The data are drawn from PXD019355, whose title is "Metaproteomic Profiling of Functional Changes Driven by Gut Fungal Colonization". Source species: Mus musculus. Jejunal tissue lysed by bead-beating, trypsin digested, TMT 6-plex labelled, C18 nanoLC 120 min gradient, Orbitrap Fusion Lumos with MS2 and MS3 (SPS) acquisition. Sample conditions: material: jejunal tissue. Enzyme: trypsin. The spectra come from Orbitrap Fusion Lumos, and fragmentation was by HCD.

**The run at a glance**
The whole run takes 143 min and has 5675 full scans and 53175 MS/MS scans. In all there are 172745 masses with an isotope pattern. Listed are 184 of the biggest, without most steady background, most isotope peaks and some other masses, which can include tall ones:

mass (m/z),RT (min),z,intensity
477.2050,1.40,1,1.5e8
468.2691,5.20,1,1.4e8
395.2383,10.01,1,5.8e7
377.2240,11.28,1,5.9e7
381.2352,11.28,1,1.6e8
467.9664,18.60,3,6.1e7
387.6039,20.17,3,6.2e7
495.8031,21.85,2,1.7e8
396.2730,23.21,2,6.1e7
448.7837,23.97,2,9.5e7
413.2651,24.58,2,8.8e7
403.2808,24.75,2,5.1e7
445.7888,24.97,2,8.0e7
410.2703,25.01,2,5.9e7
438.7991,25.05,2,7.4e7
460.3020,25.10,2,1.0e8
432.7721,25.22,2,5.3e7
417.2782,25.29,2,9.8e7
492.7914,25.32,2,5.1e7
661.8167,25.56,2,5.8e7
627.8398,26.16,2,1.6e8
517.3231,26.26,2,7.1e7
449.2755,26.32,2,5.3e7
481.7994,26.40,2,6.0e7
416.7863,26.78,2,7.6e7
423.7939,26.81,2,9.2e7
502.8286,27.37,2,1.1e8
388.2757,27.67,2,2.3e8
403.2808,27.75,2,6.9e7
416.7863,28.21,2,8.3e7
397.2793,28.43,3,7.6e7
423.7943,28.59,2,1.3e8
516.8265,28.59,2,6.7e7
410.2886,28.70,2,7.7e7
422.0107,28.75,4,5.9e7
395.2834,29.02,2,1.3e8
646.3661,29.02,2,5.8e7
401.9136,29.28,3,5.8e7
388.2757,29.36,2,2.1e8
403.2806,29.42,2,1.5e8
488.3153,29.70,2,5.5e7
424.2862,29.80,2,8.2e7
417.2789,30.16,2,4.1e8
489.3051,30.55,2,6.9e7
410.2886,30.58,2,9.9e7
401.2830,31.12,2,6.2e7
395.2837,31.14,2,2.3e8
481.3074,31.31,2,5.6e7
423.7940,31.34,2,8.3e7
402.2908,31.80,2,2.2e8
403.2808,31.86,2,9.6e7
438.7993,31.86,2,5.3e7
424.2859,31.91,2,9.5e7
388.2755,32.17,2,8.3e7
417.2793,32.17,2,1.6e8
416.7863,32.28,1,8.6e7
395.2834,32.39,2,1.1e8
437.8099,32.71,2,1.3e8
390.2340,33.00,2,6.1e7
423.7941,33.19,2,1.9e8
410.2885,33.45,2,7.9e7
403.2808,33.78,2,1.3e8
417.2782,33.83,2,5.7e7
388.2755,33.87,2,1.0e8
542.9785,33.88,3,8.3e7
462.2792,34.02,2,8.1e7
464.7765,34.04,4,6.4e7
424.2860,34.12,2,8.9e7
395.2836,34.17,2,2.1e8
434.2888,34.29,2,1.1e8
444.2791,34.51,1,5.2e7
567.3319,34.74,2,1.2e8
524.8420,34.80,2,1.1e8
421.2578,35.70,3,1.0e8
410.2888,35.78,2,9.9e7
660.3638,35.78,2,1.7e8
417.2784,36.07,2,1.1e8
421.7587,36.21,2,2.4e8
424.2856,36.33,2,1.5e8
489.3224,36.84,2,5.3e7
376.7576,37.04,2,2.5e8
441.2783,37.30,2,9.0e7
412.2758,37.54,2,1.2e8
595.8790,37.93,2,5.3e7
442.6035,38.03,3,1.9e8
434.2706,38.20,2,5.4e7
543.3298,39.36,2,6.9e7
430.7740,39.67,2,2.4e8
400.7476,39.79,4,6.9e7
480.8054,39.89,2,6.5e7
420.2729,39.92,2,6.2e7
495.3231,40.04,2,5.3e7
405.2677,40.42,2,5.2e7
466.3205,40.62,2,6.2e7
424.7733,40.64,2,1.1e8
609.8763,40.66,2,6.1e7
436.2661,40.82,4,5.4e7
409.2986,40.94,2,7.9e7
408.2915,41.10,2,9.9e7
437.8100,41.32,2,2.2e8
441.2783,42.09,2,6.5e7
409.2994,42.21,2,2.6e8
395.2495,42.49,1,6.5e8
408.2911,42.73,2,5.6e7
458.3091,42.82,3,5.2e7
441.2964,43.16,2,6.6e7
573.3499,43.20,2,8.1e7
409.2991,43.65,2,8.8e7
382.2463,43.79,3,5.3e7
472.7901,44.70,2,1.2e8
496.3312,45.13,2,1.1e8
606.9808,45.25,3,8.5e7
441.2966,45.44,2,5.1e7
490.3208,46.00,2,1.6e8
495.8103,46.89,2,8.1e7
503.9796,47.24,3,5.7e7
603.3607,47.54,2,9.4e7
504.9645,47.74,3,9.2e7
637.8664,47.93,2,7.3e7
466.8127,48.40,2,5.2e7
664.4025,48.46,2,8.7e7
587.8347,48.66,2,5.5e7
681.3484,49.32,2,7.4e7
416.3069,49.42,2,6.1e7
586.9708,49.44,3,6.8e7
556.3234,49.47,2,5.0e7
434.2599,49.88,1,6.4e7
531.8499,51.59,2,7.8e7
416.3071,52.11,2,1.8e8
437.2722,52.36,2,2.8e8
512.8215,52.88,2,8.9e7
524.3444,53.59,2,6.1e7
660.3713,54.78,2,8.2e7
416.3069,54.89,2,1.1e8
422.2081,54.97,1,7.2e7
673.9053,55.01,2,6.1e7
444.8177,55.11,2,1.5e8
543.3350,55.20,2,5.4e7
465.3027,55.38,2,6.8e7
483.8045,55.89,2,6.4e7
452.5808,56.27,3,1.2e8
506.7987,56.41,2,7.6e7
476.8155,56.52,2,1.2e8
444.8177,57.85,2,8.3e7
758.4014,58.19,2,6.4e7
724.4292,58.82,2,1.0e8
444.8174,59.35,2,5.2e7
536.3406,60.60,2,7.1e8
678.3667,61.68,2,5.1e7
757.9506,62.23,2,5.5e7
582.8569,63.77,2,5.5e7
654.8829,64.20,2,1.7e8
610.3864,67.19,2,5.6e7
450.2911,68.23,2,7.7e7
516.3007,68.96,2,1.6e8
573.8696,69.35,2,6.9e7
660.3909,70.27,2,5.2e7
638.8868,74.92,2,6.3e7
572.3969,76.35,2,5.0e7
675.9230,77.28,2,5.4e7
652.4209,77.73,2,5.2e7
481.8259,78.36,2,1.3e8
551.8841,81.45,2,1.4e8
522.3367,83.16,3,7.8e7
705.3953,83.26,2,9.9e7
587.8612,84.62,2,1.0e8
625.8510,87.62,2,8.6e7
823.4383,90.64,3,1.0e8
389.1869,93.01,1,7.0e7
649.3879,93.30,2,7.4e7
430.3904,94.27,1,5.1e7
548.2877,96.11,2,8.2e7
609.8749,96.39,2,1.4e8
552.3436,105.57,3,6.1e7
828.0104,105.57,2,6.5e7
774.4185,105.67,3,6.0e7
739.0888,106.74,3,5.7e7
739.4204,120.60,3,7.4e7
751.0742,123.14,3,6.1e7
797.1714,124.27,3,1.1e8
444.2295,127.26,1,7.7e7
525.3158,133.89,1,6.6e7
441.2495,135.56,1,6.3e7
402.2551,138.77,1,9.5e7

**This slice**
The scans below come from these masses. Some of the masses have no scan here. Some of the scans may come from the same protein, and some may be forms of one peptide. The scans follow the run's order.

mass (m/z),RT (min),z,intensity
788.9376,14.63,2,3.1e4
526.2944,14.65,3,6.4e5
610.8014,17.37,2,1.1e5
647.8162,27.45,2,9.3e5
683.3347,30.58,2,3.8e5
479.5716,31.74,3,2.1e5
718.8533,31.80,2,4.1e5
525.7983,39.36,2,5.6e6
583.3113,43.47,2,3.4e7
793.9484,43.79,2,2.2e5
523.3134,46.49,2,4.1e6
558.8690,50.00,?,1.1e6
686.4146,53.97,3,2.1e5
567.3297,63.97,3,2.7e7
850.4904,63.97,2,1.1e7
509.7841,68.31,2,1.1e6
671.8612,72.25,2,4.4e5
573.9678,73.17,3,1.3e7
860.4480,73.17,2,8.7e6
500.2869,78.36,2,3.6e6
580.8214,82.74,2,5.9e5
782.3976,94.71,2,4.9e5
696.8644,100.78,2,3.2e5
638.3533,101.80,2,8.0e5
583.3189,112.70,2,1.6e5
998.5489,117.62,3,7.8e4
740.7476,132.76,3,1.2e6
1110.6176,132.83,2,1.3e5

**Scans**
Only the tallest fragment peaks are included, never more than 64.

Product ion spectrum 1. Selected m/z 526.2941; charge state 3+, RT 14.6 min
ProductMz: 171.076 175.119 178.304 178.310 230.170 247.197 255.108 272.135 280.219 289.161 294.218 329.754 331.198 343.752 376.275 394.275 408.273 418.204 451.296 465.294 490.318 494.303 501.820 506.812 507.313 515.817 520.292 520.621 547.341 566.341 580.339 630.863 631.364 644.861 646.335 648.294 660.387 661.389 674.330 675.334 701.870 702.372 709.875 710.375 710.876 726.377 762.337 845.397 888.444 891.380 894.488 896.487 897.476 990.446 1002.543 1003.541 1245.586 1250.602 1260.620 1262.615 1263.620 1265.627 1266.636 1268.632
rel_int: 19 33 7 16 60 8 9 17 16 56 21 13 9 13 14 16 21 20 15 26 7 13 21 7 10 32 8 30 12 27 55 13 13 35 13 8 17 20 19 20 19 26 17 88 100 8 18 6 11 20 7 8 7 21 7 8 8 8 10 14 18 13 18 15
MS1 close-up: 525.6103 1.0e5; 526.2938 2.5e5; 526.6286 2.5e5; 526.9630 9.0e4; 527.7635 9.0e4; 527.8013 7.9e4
Assignments: {"175.119": "y1 +R", "289.161": "y2 +N", "418.204": "y3 +E", "648.294": "y5 +TE", "762.337": "y6 +N", "891.380": "y7 +E", "990.446": "y8 +V", "294.218": "b1^2 +[+229.1629]-K[+229.1629]", "343.752": "b2^2 +V", "408.273": "b3^2 +E", "465.294": "b4^2 +N", "515.817": "b5^2 +T", "580.339": "b6^2 +E", "644.861": "b7^2 +E", "272.135": "y2-NH3", "506.812": "b5-H2O^2", "520.292": "precursor-H2O^3", "520.621": "precursor-NH3^3", "230.170": "whole tag"}
Rank 1: [+229.1629]-K[+229.1629]VENTEENR
Confidence: almost certain
Source protein: Fructose-bisphosphate aldolase B (Aldob, Q91Y97)

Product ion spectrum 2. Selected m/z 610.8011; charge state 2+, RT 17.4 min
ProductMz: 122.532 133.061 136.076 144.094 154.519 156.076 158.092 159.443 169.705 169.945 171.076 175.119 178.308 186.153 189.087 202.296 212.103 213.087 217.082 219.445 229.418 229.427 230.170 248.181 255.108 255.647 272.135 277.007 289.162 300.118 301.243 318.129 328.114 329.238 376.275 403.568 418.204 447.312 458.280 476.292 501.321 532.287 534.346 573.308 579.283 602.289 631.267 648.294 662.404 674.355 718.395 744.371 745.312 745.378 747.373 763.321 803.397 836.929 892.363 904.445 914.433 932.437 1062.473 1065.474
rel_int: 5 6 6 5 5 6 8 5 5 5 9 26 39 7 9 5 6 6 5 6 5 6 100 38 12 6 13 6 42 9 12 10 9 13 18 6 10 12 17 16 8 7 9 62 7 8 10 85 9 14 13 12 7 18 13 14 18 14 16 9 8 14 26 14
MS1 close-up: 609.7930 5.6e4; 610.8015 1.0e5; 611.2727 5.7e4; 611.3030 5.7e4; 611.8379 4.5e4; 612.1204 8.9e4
Compared with scan 1, the neutral mass is about 356.27 Da lighter. Recurring here: scan 1's y1, y2, y3 and y5.
Assignments: {"175.119": "y1 +R", "289.162": "y2 +N", "418.204": "y3 +E", "648.294": "y5 +TE", "763.321": "y6 +N[+0.9840]", "892.363": "y7 +E", "329.238": "b1 +[+229.1629]-V", "458.280": "b2 +E", "573.308": "b3 +N[+0.9840]", "674.355": "b4 +T", "803.397": "b5 +E", "932.437": "b6 +E", "158.092": "y1-NH3", "272.135": "y2-NH3", "631.267": "y5-NH3", "745.312": "y6-H2O", "914.433": "b6-H2O", "301.243": "a1", "904.445": "a6", "602.289": "precursor-NH3^2", "189.087": "int. N[+0.9840]T-CO", "217.082": "int. N[+0.9840]T", "230.170": "whole tag"}
Rank 1: [+229.1629]-VEN[+0.9840]TEENR
Confidence: almost certain
Source protein: Fructose-bisphosphate aldolase B (Aldob, Q91Y97) (or a close relative)

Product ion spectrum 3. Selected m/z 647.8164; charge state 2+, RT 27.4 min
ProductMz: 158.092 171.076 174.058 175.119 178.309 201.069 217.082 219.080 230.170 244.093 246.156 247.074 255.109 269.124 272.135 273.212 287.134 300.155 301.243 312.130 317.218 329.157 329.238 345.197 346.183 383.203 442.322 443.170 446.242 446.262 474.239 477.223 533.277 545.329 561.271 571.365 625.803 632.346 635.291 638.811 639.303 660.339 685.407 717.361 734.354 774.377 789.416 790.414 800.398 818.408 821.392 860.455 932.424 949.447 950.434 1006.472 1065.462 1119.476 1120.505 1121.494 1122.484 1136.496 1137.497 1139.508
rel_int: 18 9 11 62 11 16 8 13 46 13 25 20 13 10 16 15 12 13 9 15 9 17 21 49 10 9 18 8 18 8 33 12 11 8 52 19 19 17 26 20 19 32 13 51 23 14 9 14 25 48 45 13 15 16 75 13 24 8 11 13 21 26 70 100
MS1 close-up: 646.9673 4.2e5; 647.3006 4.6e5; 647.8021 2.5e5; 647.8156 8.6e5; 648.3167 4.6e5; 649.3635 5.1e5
Assignments: {"175.119": "y1 +R", "346.183": "y3 +GN", "477.223": "y4 +M", "635.291": "y6 +GT", "734.354": "y7 +V", "821.392": "y8 +S", "950.434": "y9 +E", "345.197": "b1 +[+229.1629]-D", "474.239": "b2 +E", "561.271": "b3 +S", "660.339": "b4 +V", "717.361": "b5 +G", "818.408": "b6 +T", "949.447": "b7 +M", "1006.472": "b8 +G", "1120.505": "b9 +N", "158.092": "y1-NH3", "272.135": "y2-NH3", "329.157": "y3-NH3", "932.424": "y9-H2O", "800.398": "b6-H2O", "446.242": "a2", "533.277": "a3", "632.346": "a4", "790.414": "a6", "638.811": "precursor-H2O^2", "639.303": "precursor-NH3^2", "217.082": "int. ES", "230.170": "whole tag"}
Rank 1: [+229.1629]-DESVGTMGNR
Confidence: almost certain
Source protein: Fructose-bisphosphate aldolase B (Aldob, Q91Y97)

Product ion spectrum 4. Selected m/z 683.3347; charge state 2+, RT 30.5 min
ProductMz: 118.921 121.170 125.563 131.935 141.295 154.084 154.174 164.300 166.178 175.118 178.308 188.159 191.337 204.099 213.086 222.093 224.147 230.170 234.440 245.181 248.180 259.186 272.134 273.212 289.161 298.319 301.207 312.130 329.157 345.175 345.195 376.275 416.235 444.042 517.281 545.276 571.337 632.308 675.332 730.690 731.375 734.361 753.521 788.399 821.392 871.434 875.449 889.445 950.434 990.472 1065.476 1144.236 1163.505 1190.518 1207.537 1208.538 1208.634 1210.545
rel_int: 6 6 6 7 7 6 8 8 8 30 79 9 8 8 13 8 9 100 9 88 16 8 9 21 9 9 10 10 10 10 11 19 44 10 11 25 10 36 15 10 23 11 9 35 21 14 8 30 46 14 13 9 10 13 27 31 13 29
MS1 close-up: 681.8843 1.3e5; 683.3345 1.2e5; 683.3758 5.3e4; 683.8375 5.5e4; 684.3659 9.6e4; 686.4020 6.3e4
Compared with scan 3, this peptide measures about 71.04 Da heavier. Recurring here: that scan's y1, y7, y8 and y9. Moved by the same mass: scan 3's b1 to 416.235 (b2 here), b2 to 545.276 (b3 here), b3 to 632.308 (b4 here), b4 to 731.375 (b5 here), b5 to 788.399 (b6 here).
Assignments: {"175.118": "y1 +R", "289.161": "y2 +N", "734.361": "y7", "821.392": "y8 +S", "950.434": "y9 +E", "301.207": "b1 +[+229.1629]-A", "416.235": "b2 +D", "545.276": "b3 +E", "632.308": "b4 +S", "731.375": "b5 +V", "788.399": "b6 +G", "889.445": "b7 +T", "272.134": "y2-NH3", "329.157": "y3-NH3", "871.434": "b7-H2O", "273.212": "a1", "517.281": "a3", "345.175": "int. SVGT", "230.170": "whole tag"}
Rank 1: [+229.1629]-ADESVGTMGNR
Confidence: almost certain
Source protein: Fructose-bisphosphate aldolase B (Aldob, Q91Y97)

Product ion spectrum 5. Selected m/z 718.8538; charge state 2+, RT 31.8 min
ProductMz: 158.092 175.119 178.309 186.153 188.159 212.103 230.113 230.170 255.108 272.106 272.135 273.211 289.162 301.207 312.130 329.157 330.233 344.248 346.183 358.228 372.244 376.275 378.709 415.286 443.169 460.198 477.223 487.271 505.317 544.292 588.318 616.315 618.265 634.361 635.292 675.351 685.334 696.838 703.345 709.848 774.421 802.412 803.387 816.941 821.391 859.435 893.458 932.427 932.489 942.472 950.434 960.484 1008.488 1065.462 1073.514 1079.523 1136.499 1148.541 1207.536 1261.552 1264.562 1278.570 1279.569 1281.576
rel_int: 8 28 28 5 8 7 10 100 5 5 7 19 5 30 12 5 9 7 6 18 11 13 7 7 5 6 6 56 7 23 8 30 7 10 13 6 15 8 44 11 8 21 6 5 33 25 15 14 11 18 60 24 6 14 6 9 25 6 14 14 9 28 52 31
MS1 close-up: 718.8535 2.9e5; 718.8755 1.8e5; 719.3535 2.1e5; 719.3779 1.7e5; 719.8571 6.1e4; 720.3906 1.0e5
Relative to scan 4, this peptide measures about 71.04 Da heavier. Shared peaks include scan 4's b1, y1, y2, y8 and y9. Moved by the same mass: scan 4's b2 to 487.271 (b3 here), b3 to 616.315 (b4 here), b4 to 703.345 (b5 here), b5 to 802.412 (b6 here), b6 to 859.435 (b7 here).
Assignments: {"175.119": "y1 +R", "289.162": "y2 +N", "346.183": "y3 +G", "477.223": "y4 +M", "635.292": "y6 +GT", "821.391": "y8 +SV", "950.434": "y9 +E", "1065.462": "y10 +D", "1136.499": "y11 +A", "301.207": "b1 +[+229.1629]-A", "372.244": "b2 +A", "487.271": "b3 +D", "616.315": "b4 +E", "703.345": "b5 +S", "802.412": "b6 +V", "859.435": "b7 +G", "960.484": "b8 +T", "1148.541": "b10 +MG", "158.092": "y1-NH3", "272.135": "y2-NH3", "329.157": "y3-NH3", "460.198": "y4-NH3", "618.265": "y6-NH3", "803.387": "y8-H2O", "932.427": "y9-H2O", "685.334": "b5-H2O", "942.472": "b8-H2O", "1073.514": "b9-H2O", "273.211": "a1", "344.248": "a2", "588.318": "a4", "675.351": "a5", "774.421": "a6", "932.489": "a8", "709.848": "precursor-H2O^2", "230.170": "whole tag"}
Rank 1: [+229.1629]-AADESVGTMGNR
Confidence: almost certain
Source protein: Fructose-bisphosphate aldolase B (Aldob, Q91Y97)

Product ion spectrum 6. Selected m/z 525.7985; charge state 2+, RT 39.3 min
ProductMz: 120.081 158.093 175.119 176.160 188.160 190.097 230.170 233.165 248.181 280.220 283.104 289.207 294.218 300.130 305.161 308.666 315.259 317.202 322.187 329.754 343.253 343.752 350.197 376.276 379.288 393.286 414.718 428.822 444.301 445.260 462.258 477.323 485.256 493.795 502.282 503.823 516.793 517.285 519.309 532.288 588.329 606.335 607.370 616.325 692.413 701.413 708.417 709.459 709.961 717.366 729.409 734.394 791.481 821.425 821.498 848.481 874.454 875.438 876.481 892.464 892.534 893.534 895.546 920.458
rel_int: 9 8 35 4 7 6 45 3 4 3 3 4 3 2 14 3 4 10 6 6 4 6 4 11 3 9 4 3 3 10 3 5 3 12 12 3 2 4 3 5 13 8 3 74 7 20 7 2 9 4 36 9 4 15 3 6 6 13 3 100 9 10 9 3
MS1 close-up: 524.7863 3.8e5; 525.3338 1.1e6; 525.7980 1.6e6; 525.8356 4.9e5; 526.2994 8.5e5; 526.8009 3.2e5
Assignments: {"175.119": "y1 +R", "322.187": "y2 +F", "606.335": "y5 +GNL", "734.394": "y6 +Q", "317.202": "b1 +[+229.1629]-S", "445.260": "b2 +Q", "502.282": "b3 +G", "616.325": "b4 +N", "729.409": "b5 +L", "876.481": "b6 +F", "158.093": "y1-NH3", "305.161": "y2-NH3", "532.288": "y4-NH3", "717.366": "y6-NH3", "485.256": "b3-NH3", "289.207": "a1", "588.329": "a4", "701.413": "a5", "848.481": "a6", "516.793": "precursor-H2O^2", "517.285": "precursor-NH3^2", "300.130": "int. QGN", "120.081": "immonium F", "230.170": "whole tag"}
Rank 1: [+229.1629]-SQGNLFR
Confidence: almost certain
Source protein: Fructose-bisphosphate aldolase B (Aldob, Q91Y97)

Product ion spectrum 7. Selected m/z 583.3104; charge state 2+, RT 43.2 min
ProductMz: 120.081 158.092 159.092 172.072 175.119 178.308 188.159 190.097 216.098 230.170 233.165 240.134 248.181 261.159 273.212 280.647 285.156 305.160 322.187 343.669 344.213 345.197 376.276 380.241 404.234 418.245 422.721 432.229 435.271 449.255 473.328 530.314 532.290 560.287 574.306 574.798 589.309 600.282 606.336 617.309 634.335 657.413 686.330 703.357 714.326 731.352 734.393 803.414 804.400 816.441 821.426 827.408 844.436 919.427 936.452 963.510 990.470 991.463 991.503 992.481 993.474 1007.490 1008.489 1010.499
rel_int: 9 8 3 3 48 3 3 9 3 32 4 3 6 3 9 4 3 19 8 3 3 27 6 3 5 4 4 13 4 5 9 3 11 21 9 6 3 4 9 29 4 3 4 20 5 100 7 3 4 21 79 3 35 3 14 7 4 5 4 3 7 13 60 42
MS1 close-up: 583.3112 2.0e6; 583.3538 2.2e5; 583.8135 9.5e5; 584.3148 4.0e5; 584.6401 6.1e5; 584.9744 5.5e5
Against scan 6, this peptide measures about 115.02 Da heavier. Recurring here: that scan's y1, y2, y5 and y6. Moved by the same mass: that scan's b1 to 432.229 (b2 here), b2 to 560.287 (b3 here), b3 to 617.309 (b4 here), b4 to 731.352 (b5 here), b5 to 844.436 (b6 here).
Assignments: {"175.119": "y1 +R", "322.187": "y2 +F", "435.271": "y3 +L", "606.336": "y5 +GN", "734.393": "y6 +Q", "821.426": "y7 +S", "345.197": "b1 +[+229.1629]-D", "432.229": "b2 +S", "560.287": "b3 +Q", "617.309": "b4 +G", "731.352": "b5 +N", "844.436": "b6 +L", "991.503": "b7 +F", "158.092": "y1-NH3", "305.160": "y2-NH3", "418.245": "y3-NH3", "589.309": "y5-NH3", "803.414": "y7-H2O", "804.400": "y7-NH3", "600.282": "b4-NH3", "714.326": "b5-NH3", "827.408": "b6-NH3", "404.234": "a2", "532.290": "a3", "703.357": "a5", "816.441": "a6", "963.510": "a7", "574.306": "precursor-H2O^2", "574.798": "precursor-NH3^2", "172.072": "int. GN", "216.098": "int. SQ", "233.165": "int. LF-CO", "261.159": "int. LF", "285.156": "int. GNL", "120.081": "immonium F", "230.170": "whole tag"}
Rank 1: [+229.1629]-DSQGNLFR
Confidence: almost certain
Source protein: Fructose-bisphosphate aldolase B (Aldob, Q91Y97)

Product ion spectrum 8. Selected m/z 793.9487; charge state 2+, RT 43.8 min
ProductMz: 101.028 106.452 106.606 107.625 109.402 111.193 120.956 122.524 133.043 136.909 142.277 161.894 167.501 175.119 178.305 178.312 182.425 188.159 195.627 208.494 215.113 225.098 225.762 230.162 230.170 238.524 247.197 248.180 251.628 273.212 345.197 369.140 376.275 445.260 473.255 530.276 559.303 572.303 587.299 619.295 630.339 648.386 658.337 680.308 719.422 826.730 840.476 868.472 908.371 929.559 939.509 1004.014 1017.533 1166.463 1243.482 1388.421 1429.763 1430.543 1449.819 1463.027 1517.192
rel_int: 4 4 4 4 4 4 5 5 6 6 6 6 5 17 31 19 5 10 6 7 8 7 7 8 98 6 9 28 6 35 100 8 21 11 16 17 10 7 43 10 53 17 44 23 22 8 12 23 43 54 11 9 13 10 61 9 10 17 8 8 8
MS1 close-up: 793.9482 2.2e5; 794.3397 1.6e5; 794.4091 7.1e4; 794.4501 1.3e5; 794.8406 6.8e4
Assignments: {"376.275": "y1 +K[+229.1629]", "648.386": "y4 +GTN", "719.422": "y5 +A", "929.559": "y7 +PL", "345.197": "b1 +[+229.1629]-D", "473.255": "b2 +Q", "530.276": "b3 +G", "587.299": "b4 +G", "658.337": "b5 +A", "868.472": "b7 +PL", "939.509": "b8 +A", "445.260": "a2", "559.303": "a4", "630.339": "a5", "840.476": "a7", "230.170": "whole tag"}
Rank 1: [+229.1629]-DQGGAPLAGTNK[+229.1629]
Confidence: almost certain
Source protein: Fructose-bisphosphate aldolase B (Aldob, Q91Y97)

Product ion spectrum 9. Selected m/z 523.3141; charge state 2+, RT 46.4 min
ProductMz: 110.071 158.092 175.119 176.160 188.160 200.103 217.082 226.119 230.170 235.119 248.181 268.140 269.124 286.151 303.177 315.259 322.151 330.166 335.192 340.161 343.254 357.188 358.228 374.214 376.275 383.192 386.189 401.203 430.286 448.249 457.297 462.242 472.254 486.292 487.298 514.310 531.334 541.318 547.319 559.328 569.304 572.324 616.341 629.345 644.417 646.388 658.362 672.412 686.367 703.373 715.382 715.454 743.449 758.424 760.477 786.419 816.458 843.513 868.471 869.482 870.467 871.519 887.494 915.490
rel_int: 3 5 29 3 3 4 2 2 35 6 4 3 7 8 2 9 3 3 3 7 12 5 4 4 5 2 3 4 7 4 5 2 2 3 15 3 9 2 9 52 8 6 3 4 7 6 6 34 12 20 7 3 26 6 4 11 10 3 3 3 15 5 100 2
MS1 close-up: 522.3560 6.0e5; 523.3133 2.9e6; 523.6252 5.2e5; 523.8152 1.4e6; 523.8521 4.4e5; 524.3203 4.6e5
Assignments: {"175.119": "y1 +R", "303.177": "y2 +Q", "374.214": "y3 +A", "487.298": "y4 +I", "616.341": "y5 +E", "703.373": "y6 +S", "343.254": "b1 +[+229.1629]-L", "430.286": "b2 +S", "559.328": "b3 +E", "672.412": "b4 +I", "743.449": "b5 +A", "158.092": "y1-NH3", "286.151": "y2-NH3", "357.188": "y3-NH3", "541.318": "b3-H2O", "315.259": "a1", "531.334": "a3", "644.417": "a4", "715.454": "a5", "514.310": "precursor-H2O^2", "200.103": "int. AQ", "217.082": "int. SE", "330.166": "int. SEI", "401.203": "int. SEIA", "230.170": "whole tag"}
Rank 1: [+229.1629]-LSEIAQR
Confidence: almost certain
Source protein: Fructose-bisphosphate aldolase B (Aldob, Q91Y97)

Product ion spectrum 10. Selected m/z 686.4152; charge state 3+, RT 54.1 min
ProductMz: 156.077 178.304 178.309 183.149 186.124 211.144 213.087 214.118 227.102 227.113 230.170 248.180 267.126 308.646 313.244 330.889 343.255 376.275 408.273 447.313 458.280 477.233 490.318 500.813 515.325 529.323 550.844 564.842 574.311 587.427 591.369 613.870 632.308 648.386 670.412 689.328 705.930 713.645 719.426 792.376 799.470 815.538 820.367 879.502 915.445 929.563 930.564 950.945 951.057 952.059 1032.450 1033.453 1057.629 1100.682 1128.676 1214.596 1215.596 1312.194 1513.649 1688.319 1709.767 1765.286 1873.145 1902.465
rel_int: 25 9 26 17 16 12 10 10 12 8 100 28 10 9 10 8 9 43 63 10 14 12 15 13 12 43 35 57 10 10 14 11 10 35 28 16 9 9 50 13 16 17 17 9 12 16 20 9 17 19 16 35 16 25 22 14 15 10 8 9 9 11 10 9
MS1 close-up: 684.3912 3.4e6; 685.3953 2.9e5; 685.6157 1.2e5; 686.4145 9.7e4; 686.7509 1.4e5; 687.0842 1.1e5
Compared with scan 8, the neutral mass is about 470.34 Da heavier. The peaks in common include scan 8's y1, y4, y5 and y7. Moved by the same mass: that scan's b1 to 815.538 (b3 here), b5 to 1128.676 (b7 here).
Assignments: {"376.275": "y1 +K[+229.1629]", "490.318": "y2 +N", "591.369": "y3 +T", "648.386": "y4 +G", "719.426": "y5 +A", "929.563": "y7 +PL", "587.427": "b1 +[+229.1629]-K[+229.1629]", "815.538": "b3 +LD", "408.273": "b3^2", "500.813": "b5^2 +QG", "529.323": "b6^2 +G", "1128.676": "b7 +A", "564.842": "b7^2", "1100.682": "a7", "230.170": "whole tag"}
Rank 1: [+229.1629]-K[+229.1629]LDQGGAPLAGTNK[+229.1629]
Confidence: almost certain
Source protein: Fructose-bisphosphate aldolase B (Aldob, Q91Y97)

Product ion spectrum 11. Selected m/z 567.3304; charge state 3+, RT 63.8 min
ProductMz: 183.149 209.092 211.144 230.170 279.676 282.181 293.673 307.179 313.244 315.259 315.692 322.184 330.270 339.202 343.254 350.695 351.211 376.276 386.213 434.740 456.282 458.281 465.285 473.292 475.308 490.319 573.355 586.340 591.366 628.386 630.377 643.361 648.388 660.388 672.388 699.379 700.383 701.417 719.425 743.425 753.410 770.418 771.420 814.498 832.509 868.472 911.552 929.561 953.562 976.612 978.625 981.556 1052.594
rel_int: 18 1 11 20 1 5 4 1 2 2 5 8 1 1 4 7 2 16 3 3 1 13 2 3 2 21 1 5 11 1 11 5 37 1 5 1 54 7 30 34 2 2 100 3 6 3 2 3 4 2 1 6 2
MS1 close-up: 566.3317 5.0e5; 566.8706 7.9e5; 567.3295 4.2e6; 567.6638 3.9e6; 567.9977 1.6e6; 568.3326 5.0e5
Relative to scan 8, this peptide measures about 113.09 Da heavier. The peaks in common include that scan's y1, y4, y5 and y7. Shifted by that mass: scan 8's b1 to 458.281 (b2 here), b2 to 586.340 (b3 here), b3 to 643.361 (b4 here), b4 to 700.383 (b5 here), b5 to 771.420 (b6 here).
Assignments: {"376.276": "y1 +K[+229.1629]", "490.319": "y2 +N", "591.366": "y3 +T", "648.388": "y4 +G", "719.425": "y5 +A", "832.509": "y6 +L", "929.561": "y7 +P", "465.285": "y7^2", "343.254": "b1 +[+229.1629]-L", "458.281": "b2 +D", "586.340": "b3 +Q", "643.361": "b4 +G", "700.383": "b5 +G", "771.420": "b6 +A", "868.472": "b7 +P", "981.556": "b8 +L", "1052.594": "b9 +A", "473.292": "y2-NH3", "573.355": "y3-H2O", "630.377": "y4-H2O", "315.692": "y4-H2O^2", "701.417": "y5-H2O", "351.211": "y5-H2O^2", "814.498": "y6-H2O", "911.552": "y7-H2O", "456.282": "y7-H2O^2", "753.410": "b6-H2O", "315.259": "a1", "672.388": "a5", "743.425": "a6", "953.562": "a8", "183.149": "int. PL-CO", "211.144": "int. PL", "282.181": "int. APL", "339.202": "int. GAPL", "230.170": "whole tag"}
Rank 1: [+229.1629]-LDQGGAPLAGTNK[+229.1629]
Confidence: almost certain
Source protein: Fructose-bisphosphate aldolase B (Aldob, Q91Y97)

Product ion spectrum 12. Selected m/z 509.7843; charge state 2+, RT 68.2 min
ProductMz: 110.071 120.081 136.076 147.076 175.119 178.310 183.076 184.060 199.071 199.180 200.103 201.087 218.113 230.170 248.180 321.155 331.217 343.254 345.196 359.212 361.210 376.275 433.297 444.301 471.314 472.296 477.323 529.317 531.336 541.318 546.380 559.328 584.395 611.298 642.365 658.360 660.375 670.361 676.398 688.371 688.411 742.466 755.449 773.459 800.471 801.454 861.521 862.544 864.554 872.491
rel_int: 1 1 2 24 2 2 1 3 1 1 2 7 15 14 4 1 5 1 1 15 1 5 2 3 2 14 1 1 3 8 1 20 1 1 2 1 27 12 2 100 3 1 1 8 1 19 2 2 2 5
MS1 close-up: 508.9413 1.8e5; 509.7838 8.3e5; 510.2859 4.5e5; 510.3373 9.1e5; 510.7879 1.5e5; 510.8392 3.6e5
Assignments: {"147.076": "y1 +Q", "218.113": "y2 +A", "359.212": "b1 +[+229.1629]-E", "472.296": "b2 +L", "559.328": "b3 +S", "688.371": "b4 +E", "801.454": "b5 +I", "872.491": "b6 +A", "200.103": "y2-H2O", "201.087": "y2-NH3", "541.318": "b3-H2O", "670.361": "b4-H2O", "331.217": "a1", "444.301": "a2", "531.336": "a3", "660.375": "a4", "773.459": "a5", "230.170": "whole tag"}
Rank 1: [+229.1629]-ELSEIAQ
Confidence: almost certain
Source protein: Fructose-bisphosphate aldolase B (Aldob, Q91Y97)

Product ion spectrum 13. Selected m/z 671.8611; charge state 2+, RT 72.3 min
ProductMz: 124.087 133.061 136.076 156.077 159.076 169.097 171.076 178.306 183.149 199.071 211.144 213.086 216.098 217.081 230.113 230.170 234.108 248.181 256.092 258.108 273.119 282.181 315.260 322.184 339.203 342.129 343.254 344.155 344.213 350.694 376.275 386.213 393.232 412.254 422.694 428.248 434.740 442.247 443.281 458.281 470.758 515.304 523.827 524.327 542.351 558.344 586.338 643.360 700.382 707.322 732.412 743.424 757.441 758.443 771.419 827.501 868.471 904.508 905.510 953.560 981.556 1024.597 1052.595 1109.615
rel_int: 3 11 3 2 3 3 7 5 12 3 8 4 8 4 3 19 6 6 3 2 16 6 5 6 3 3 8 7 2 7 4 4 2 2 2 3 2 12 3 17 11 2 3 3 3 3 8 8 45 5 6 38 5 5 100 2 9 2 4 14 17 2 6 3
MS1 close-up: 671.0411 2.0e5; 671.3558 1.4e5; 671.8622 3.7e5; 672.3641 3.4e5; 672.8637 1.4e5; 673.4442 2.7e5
Relative to scan 11, this peptide measures about 357.26 Da lighter. Shared peaks include that scan's b2, b3, b4, b5, b6, b7, b8 and b9. Moved by the same mass: that scan's y2 to 133.061 (y1 here), y3 to 234.108 (y2 here).
Assignments: {"133.061": "y1 +N", "234.108": "y2 +T", "343.254": "b1 +[+229.1629]-L", "458.281": "b2 +D", "586.338": "b3 +Q", "643.360": "b4 +G", "700.382": "b5 +G", "771.419": "b6 +A", "868.471": "b7 +P", "981.556": "b8 +L", "1052.595": "b9 +A", "1109.615": "b10 +G", "216.098": "y2-H2O", "217.081": "y2-NH3", "273.119": "y3-H2O", "344.155": "y4-H2O", "315.260": "a1", "558.344": "a3", "743.424": "a6", "953.560": "a8", "1024.597": "a9", "159.076": "int. GT", "169.097": "int. AP", "183.149": "int. PL-CO", "211.144": "int. PL", "230.113": "int. AGT", "282.181": "int. APL", "339.203": "int. GAPL", "230.170": "whole tag"}
Rank 1: [+229.1629]-LDQGGAPLAGTN
Confidence: almost certain
Source protein: Fructose-bisphosphate aldolase B (Aldob, Q91Y97)

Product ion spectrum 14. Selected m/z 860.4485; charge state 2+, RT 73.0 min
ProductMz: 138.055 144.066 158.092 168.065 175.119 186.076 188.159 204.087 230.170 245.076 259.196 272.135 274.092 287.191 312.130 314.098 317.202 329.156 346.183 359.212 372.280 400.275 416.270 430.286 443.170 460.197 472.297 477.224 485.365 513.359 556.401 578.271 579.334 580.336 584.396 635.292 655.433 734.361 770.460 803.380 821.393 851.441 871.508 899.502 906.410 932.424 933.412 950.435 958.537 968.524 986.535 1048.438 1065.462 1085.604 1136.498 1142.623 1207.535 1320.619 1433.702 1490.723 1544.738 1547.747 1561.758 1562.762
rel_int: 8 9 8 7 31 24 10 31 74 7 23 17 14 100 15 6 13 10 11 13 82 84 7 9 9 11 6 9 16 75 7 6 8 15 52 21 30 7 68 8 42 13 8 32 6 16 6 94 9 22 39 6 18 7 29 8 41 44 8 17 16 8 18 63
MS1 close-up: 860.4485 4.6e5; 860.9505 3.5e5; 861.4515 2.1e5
Relative to scan 5, this peptide measures about 283.19 Da heavier. The peaks in common include that scan's y1, y3, y4, y6, y8, y9, y10 and y11. Shifted by that mass: that scan's b1 to 584.396 (b4 here), b2 to 655.433 (b5 here), b3 to 770.460 (b6 here), b4 to 899.502 (b7 here), b5 to 986.535 (b8 here).
Assignments: {"175.119": "y1 +R", "346.183": "y3 +GN", "477.224": "y4 +M", "578.271": "y5 +T", "635.292": "y6 +G", "734.361": "y7 +V", "821.393": "y8 +S", "950.435": "y9 +E", "1065.462": "y10 +D", "1136.498": "y11 +A", "1207.535": "y12 +A", "1320.619": "y13 +L", "1433.702": "y14 +I", "287.191": "b1 +[+229.1629]-G", "400.275": "b2 +I", "513.359": "b3 +L", "584.396": "b4 +A", "655.433": "b5 +A", "770.460": "b6 +D", "899.502": "b7 +E", "986.535": "b8 +S", "1085.604": "b9 +V", "1142.623": "b10 +G", "158.092": "y1-NH3", "272.135": "y2-NH3", "329.156": "y3-NH3", "460.197": "y4-NH3", "803.380": "y8-H2O", "932.424": "y9-H2O", "933.412": "y9-NH3", "1048.438": "y10-NH3", "968.524": "b8-H2O", "259.196": "a1", "372.280": "a2", "485.365": "a3", "556.401": "a4", "871.508": "a7", "958.537": "a8", "851.441": "precursor-H2O^2", "245.076": "int. DE", "230.170": "whole tag"}
Rank 1: [+229.1629]-GILAADESVGTMGNR
Confidence: almost certain
Source protein: Fructose-bisphosphate aldolase B (Aldob, Q91Y97)

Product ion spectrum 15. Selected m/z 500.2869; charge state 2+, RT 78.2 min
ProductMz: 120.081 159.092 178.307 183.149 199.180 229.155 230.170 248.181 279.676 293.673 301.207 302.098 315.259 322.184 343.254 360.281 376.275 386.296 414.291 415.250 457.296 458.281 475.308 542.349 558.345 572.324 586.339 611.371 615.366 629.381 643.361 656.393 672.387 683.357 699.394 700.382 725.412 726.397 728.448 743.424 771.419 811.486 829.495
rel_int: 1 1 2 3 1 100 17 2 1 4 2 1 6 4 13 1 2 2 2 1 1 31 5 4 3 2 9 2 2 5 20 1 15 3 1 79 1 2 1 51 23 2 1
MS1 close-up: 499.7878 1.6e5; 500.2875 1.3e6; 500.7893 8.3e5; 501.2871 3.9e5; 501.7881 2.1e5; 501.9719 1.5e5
Against scan 13, the neutral mass is about 343.15 Da lighter. Recurring here: that scan's b1, b2, b3, b4, b5 and b6.
Assignments: {"229.155": "y2 +PL", "343.254": "b1 +[+229.1629]-L", "458.281": "b2 +D", "586.339": "b3 +Q", "643.361": "b4 +G", "700.382": "b5 +G", "771.419": "b6 +A", "683.357": "b5-NH3", "315.259": "a1", "558.345": "a3", "615.366": "a4", "672.387": "a5", "743.424": "a6", "230.170": "whole tag"}
Rank 1: [+229.1629]-LDQGGAPL
Confidence: almost certain
Source protein: Fructose-bisphosphate aldolase B (Aldob, Q91Y97)

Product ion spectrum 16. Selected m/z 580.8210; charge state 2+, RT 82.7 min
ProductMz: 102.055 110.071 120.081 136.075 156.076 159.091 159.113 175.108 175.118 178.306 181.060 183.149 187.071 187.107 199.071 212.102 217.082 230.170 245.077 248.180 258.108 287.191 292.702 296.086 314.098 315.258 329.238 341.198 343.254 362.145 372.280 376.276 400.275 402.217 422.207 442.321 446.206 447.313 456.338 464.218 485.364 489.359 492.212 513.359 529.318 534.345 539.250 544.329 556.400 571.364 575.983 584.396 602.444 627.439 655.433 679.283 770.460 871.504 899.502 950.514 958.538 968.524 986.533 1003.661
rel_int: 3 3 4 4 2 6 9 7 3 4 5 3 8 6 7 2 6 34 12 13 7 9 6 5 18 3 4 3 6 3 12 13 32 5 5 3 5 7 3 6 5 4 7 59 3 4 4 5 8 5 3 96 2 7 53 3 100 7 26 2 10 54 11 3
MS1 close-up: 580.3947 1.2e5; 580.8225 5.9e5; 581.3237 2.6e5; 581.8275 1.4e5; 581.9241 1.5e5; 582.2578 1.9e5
Against scan 14, this peptide measures about 559.25 Da lighter. The peaks in common include scan 14's b1, b2, b3, b4, b5, b6, b7 and b8. Shifted by that mass: that scan's y7 to 175.108 (y2 here).
Assignments: {"175.108": "y2 +VG", "287.191": "b1 +[+229.1629]-G", "400.275": "b2 +I", "513.359": "b3 +L", "584.396": "b4 +A", "655.433": "b5 +A", "770.460": "b6 +D", "899.502": "b7 +E", "986.533": "b8 +S", "968.524": "b8-H2O", "372.280": "a2", "485.364": "a3", "556.400": "a4", "627.439": "a5", "871.504": "a7", "958.538": "a8", "159.113": "int. SV-CO", "187.071": "int. AD", "187.107": "int. SV", "199.071": "int. ES-H2O", "217.082": "int. ES", "245.077": "int. DE", "258.108": "int. AAD", "102.055": "immonium E", "230.170": "whole tag"}
Rank 1: [+229.1629]-GILAADESVG
Confidence: almost certain
Source protein: Fructose-bisphosphate aldolase B (Aldob, Q91Y97) (or a close relative)

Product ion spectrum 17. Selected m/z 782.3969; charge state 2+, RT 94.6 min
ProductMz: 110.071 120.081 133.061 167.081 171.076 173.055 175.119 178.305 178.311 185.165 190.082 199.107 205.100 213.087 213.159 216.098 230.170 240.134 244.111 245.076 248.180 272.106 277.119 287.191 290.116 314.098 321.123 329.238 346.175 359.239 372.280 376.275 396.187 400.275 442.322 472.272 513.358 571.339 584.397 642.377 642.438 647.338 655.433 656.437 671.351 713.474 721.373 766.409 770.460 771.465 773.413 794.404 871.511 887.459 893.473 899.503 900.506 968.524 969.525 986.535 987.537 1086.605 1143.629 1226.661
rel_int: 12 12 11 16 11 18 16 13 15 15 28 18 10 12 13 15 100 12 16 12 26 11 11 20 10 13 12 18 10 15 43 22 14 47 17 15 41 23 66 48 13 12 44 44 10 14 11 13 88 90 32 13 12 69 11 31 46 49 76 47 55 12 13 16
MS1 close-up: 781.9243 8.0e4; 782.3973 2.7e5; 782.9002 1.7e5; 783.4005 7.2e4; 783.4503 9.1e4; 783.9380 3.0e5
Against scan 14, this peptide measures about 156.10 Da lighter. Shared peaks include scan 14's b1, b2, b3, b4, b5, b6, b7 and b8. Moved by the same mass: scan 14's y3 to 190.082 (y2 here), y4 to 321.123 (y3 here).
Assignments: {"133.061": "y1 +N", "190.082": "y2 +G", "321.123": "y3 +M", "287.191": "b1 +[+229.1629]-G", "400.275": "b2 +I", "513.358": "b3 +L", "584.397": "b4 +A", "655.433": "b5 +A", "770.460": "b6 +D", "899.503": "b7 +E", "986.535": "b8 +S", "173.055": "y2-NH3", "968.524": "b8-H2O", "372.280": "a2", "871.511": "a7", "272.106": "int. GTM-H2O", "290.116": "int. GTM", "230.170": "whole tag", "987.537": "b8+i"}
Rank 1: [+229.1629]-GILAADESVGTMGN
Confidence: almost certain
Source protein: Fructose-bisphosphate aldolase B (Aldob, Q91Y97)

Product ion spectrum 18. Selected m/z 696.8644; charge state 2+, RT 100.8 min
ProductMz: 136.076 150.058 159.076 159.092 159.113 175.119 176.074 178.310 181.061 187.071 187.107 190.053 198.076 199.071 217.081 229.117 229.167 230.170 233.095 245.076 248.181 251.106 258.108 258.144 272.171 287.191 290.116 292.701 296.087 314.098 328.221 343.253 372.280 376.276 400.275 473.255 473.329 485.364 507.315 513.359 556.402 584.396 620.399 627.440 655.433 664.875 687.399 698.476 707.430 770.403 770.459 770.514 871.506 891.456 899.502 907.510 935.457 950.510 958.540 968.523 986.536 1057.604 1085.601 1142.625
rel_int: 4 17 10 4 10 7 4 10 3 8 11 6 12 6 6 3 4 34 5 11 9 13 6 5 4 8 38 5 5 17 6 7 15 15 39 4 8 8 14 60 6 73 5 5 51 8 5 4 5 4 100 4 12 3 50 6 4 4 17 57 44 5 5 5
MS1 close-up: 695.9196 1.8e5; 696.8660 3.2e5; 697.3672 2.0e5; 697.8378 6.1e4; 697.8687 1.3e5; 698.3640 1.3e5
Compared with scan 17, the neutral mass is about 171.06 Da lighter. The peaks in common include scan 17's b1, b2, b3, b4, b5, b6, b7 and b8. Shifted by that mass: that scan's y3 to 150.058 (y1 here).
Assignments: {"150.058": "y1 +M", "251.106": "y2 +T", "287.191": "b1 +[+229.1629]-G", "400.275": "b2 +I", "513.359": "b3 +L", "584.396": "b4 +A", "655.433": "b5 +A", "770.459": "b6 +D", "899.502": "b7 +E", "986.536": "b8 +S", "1085.601": "b9 +V", "1142.625": "b10 +G", "233.095": "y2-H2O", "290.116": "y3-H2O", "968.523": "b8-H2O", "372.280": "a2", "485.364": "a3", "556.402": "a4", "627.440": "a5", "871.506": "a7", "958.540": "a8", "1057.604": "a9", "159.076": "int. GT", "159.113": "int. SV-CO", "187.071": "int. AD", "187.107": "int. SV", "199.071": "int. ES-H2O", "217.081": "int. ES", "245.076": "int. DE", "258.108": "int. AAD", "258.144": "int. VGT", "230.170": "whole tag"}
Rank 1: [+229.1629]-GILAADESVGTM
Confidence: almost certain
Source protein: Fructose-bisphosphate aldolase B (Aldob, Q91Y97)

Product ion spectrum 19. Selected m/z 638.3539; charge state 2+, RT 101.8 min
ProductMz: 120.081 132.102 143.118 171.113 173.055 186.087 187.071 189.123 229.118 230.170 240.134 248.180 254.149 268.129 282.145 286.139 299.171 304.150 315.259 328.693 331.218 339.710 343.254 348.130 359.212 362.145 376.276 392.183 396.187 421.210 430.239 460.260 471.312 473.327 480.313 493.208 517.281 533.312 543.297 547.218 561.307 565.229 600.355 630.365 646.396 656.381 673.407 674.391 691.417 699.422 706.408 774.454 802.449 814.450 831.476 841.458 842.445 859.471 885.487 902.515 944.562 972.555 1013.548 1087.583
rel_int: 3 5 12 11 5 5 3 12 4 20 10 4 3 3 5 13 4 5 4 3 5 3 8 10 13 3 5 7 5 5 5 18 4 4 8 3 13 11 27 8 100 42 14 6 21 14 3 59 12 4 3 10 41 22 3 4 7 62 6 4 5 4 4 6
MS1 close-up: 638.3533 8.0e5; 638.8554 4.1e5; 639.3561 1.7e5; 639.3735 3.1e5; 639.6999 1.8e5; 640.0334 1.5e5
Assignments: {"132.102": "y1 +L", "189.123": "y2 +G", "304.150": "y3 +D", "359.212": "b1 +[+229.1629]-E", "460.260": "b2 +T", "561.307": "b3 +T", "674.391": "b4 +I", "802.449": "b5 +Q", "859.471": "b6 +G", "972.555": "b7 +L", "1087.583": "b8 +D", "171.113": "y2-H2O", "286.139": "y3-H2O", "543.297": "b3-H2O", "656.381": "b4-H2O", "841.458": "b6-H2O", "842.445": "b6-NH3", "331.218": "a1", "533.312": "a3", "646.396": "a4", "774.454": "a5", "831.476": "a6", "944.562": "a7", "173.055": "int. DG", "186.087": "int. QG", "229.118": "int. LD", "299.171": "int. IQG", "230.170": "whole tag"}
Rank 1: [+229.1629]-ETTIQGLDGL
Confidence: almost certain
Source protein: Fructose-bisphosphate aldolase B (Aldob, Q91Y97)

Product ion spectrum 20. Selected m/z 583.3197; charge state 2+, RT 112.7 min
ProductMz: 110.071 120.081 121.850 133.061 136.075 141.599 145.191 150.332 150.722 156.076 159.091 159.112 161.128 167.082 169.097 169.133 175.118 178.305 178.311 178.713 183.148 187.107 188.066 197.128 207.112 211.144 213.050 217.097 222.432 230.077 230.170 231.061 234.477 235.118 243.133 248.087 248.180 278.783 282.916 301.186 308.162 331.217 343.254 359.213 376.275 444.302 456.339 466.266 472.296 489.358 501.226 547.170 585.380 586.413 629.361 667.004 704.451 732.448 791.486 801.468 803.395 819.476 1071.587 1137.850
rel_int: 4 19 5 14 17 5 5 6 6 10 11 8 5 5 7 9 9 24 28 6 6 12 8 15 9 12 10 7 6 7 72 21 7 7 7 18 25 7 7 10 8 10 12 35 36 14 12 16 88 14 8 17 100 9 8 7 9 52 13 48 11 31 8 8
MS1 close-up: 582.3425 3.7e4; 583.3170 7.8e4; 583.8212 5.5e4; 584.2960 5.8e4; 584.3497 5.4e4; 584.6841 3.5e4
Assignments: {"133.061": "y1 +N", "248.087": "y2 +D", "359.213": "b1 +[+229.1629]-E", "472.296": "b2 +L", "585.380": "b3 +L", "732.448": "b4 +F", "819.476": "b5 +S", "230.077": "y2-H2O", "231.061": "y2-NH3", "801.468": "b5-H2O", "331.217": "a1", "444.302": "a2", "704.451": "a4", "791.486": "a5", "159.112": "int. SV-CO", "169.097": "int. SV-H2O", "187.107": "int. SV", "120.081": "immonium F", "230.170": "whole tag"}
Rank 1: [+229.1629]-ELLFSVDN
Confidence: almost certain
Source protein: Fructose-bisphosphate aldolase B (Aldob, Q91Y97)

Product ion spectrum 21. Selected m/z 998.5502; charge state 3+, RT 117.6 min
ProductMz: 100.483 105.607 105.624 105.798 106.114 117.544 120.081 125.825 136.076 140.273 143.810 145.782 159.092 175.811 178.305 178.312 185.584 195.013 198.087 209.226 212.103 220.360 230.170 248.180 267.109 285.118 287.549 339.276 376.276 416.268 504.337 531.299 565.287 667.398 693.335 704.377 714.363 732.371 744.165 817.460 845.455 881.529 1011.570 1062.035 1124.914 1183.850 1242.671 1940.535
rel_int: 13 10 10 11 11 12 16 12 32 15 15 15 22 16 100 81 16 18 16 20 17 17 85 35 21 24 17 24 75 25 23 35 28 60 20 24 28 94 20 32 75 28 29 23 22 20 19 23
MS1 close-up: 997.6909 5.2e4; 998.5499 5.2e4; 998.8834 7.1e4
Assignments: {"376.276": "y1 +K[+229.1629]", "504.337": "y2 +Q", "667.398": "y3 +Y", "881.529": "y5 +TL", "416.268": "b2 +[+229.1629]-SV", "531.299": "b3 +D", "732.371": "b5 +NS", "845.455": "b6 +I", "714.363": "b5-H2O", "704.377": "a5", "817.460": "a6", "120.081": "immonium F", "136.076": "immonium Y", "230.170": "whole tag"}
Rank 1: [+229.1629]-SVDNSISQSIGGVILFHETLYQK[+229.1629]
Confidence: highly likely
Source protein: Fructose-bisphosphate aldolase B (Aldob, Q91Y97)

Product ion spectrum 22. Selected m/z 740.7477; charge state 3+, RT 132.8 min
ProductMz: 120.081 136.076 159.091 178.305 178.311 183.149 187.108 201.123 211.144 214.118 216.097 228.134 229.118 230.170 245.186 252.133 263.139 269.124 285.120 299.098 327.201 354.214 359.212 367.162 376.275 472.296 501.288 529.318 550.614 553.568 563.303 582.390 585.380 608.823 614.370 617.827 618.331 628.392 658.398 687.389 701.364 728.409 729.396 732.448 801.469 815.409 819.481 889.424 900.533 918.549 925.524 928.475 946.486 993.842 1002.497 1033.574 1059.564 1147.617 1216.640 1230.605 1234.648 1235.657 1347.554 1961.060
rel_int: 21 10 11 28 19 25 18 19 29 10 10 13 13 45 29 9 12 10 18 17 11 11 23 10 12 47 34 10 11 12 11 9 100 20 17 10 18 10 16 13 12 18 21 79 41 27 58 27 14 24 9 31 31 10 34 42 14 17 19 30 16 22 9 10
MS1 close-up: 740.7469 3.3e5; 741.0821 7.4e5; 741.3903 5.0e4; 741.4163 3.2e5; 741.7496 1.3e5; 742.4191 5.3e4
Compared with scan 20, the neutral mass is about 1054.60 Da heavier. The peaks in common include scan 20's b1, b2, b3, b4 and b5.
Assignments: {"245.186": "y2 +IL", "359.212": "b1 +[+229.1629]-E", "472.296": "b2 +L", "585.380": "b3 +L", "732.448": "b4 +F", "819.481": "b5 +S", "918.549": "b6 +V", "1033.574": "b7 +D", "1147.617": "b8 +N", "1234.648": "b9 +S", "801.469": "b5-H2O", "900.533": "b6-H2O", "1216.640": "b9-H2O", "214.118": "int. GGV", "228.134": "int. IGG", "327.201": "int. IGGV", "120.081": "immonium F", "230.170": "whole tag", "1235.657": "b9+i"}
Rank 1: [+229.1629]-ELLFSVDNSISQSIGGVIL
Confidence: almost certain
Source protein: Fructose-bisphosphate aldolase B (Aldob, Q91Y97)

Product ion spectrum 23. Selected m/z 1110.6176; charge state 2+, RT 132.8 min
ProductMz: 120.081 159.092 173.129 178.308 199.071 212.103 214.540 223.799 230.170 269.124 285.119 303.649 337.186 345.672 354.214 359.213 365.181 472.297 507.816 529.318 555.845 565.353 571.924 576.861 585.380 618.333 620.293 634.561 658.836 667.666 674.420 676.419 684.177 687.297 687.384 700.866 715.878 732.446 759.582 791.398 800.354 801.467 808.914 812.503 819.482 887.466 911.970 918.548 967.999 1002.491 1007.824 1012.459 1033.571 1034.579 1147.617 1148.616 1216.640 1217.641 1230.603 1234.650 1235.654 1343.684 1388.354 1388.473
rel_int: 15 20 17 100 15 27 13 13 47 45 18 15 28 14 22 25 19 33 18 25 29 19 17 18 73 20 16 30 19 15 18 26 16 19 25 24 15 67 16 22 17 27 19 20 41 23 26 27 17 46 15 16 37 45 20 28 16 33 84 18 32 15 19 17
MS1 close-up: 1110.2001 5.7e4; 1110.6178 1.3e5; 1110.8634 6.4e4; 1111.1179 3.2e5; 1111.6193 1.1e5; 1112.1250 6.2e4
The same neutral mass as scan 22, in a different charge state and at about the same time. The peaks in common include that scan's b2, b3, b4, b5, b6, b7, b8 and b9.
Assignments: {"359.213": "b1 +[+229.1629]-E", "472.297": "b2 +L", "585.380": "b3 +L", "732.446": "b4 +F", "819.482": "b5 +S", "918.548": "b6 +V", "1033.571": "b7 +D", "1147.617": "b8 +N", "1234.650": "b9 +S", "801.467": "b5-H2O", "1216.640": "b9-H2O", "120.081": "immonium F", "230.170": "whole tag", "1034.579": "b7+i", "1148.616": "b8+i"}
Rank 1: [+229.1629]-ELLFSVDNSISQSIGGVIL
Confidence: almost certain
Source protein: Fructose-bisphosphate aldolase B (Aldob, Q91Y97)

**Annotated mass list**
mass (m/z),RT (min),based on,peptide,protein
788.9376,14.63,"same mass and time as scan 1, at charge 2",[+229.1629]-K[+229.1629]VENTEENR,Aldob
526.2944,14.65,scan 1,[+229.1629]-K[+229.1629]VENTEENR,Aldob
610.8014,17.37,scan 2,[+229.1629]-VEN[+0.9840]TEENR,Aldob (or a close relative)
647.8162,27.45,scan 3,[+229.1629]-DESVGTMGNR,Aldob
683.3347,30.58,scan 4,[+229.1629]-ADESVGTMGNR,Aldob
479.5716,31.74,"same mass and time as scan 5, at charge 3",[+229.1629]-AADESVGTMGNR,Aldob
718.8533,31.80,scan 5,[+229.1629]-AADESVGTMGNR,Aldob
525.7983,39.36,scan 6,[+229.1629]-SQGNLFR,Aldob
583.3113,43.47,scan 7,[+229.1629]-DSQGNLFR,Aldob
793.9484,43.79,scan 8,[+229.1629]-DQGGAPLAGTNK[+229.1629],Aldob
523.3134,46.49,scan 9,[+229.1629]-LSEIAQR,Aldob
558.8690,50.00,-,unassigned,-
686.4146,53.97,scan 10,[+229.1629]-K[+229.1629]LDQGGAPLAGTNK[+229.1629],Aldob
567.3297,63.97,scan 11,[+229.1629]-LDQGGAPLAGTNK[+229.1629],Aldob
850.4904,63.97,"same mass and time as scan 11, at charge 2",[+229.1629]-LDQGGAPLAGTNK[+229.1629],Aldob
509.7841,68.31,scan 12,[+229.1629]-ELSEIAQ,Aldob
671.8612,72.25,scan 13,[+229.1629]-LDQGGAPLAGTN,Aldob
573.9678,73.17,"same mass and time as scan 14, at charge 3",[+229.1629]-GILAADESVGTMGNR,Aldob
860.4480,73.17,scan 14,[+229.1629]-GILAADESVGTMGNR,Aldob
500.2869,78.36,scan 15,[+229.1629]-LDQGGAPL,Aldob
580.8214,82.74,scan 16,[+229.1629]-GILAADESVG,Aldob (or a close relative)
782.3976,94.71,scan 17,[+229.1629]-GILAADESVGTMGN,Aldob
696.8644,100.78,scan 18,[+229.1629]-GILAADESVGTM,Aldob
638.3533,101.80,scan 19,[+229.1629]-ETTIQGLDGL,Aldob
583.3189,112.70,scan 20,[+229.1629]-ELLFSVDN,Aldob
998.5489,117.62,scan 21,[+229.1629]-SVDNSISQSIGGVILFHETLYQK[+229.1629],Aldob
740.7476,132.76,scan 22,[+229.1629]-ELLFSVDNSISQSIGGVIL,Aldob
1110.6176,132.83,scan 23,[+229.1629]-ELLFSVDNSISQSIGGVIL,Aldob

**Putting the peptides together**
- Scans 1, 2, 3, 4, 5, 6, 7, 8, 9, 10, 11, 12, 13, 14, 15, 16, 17, 18, 19, 20, 21, 22 and 23: 22 peptides of Fructose-bisphosphate aldolase B (Aldob, Q91Y97). These scans cover residues 15-22, 29-43, 48-56, 61-95 and 108-131 of its 364 residues. 2 of the peptides could also come from a close relative.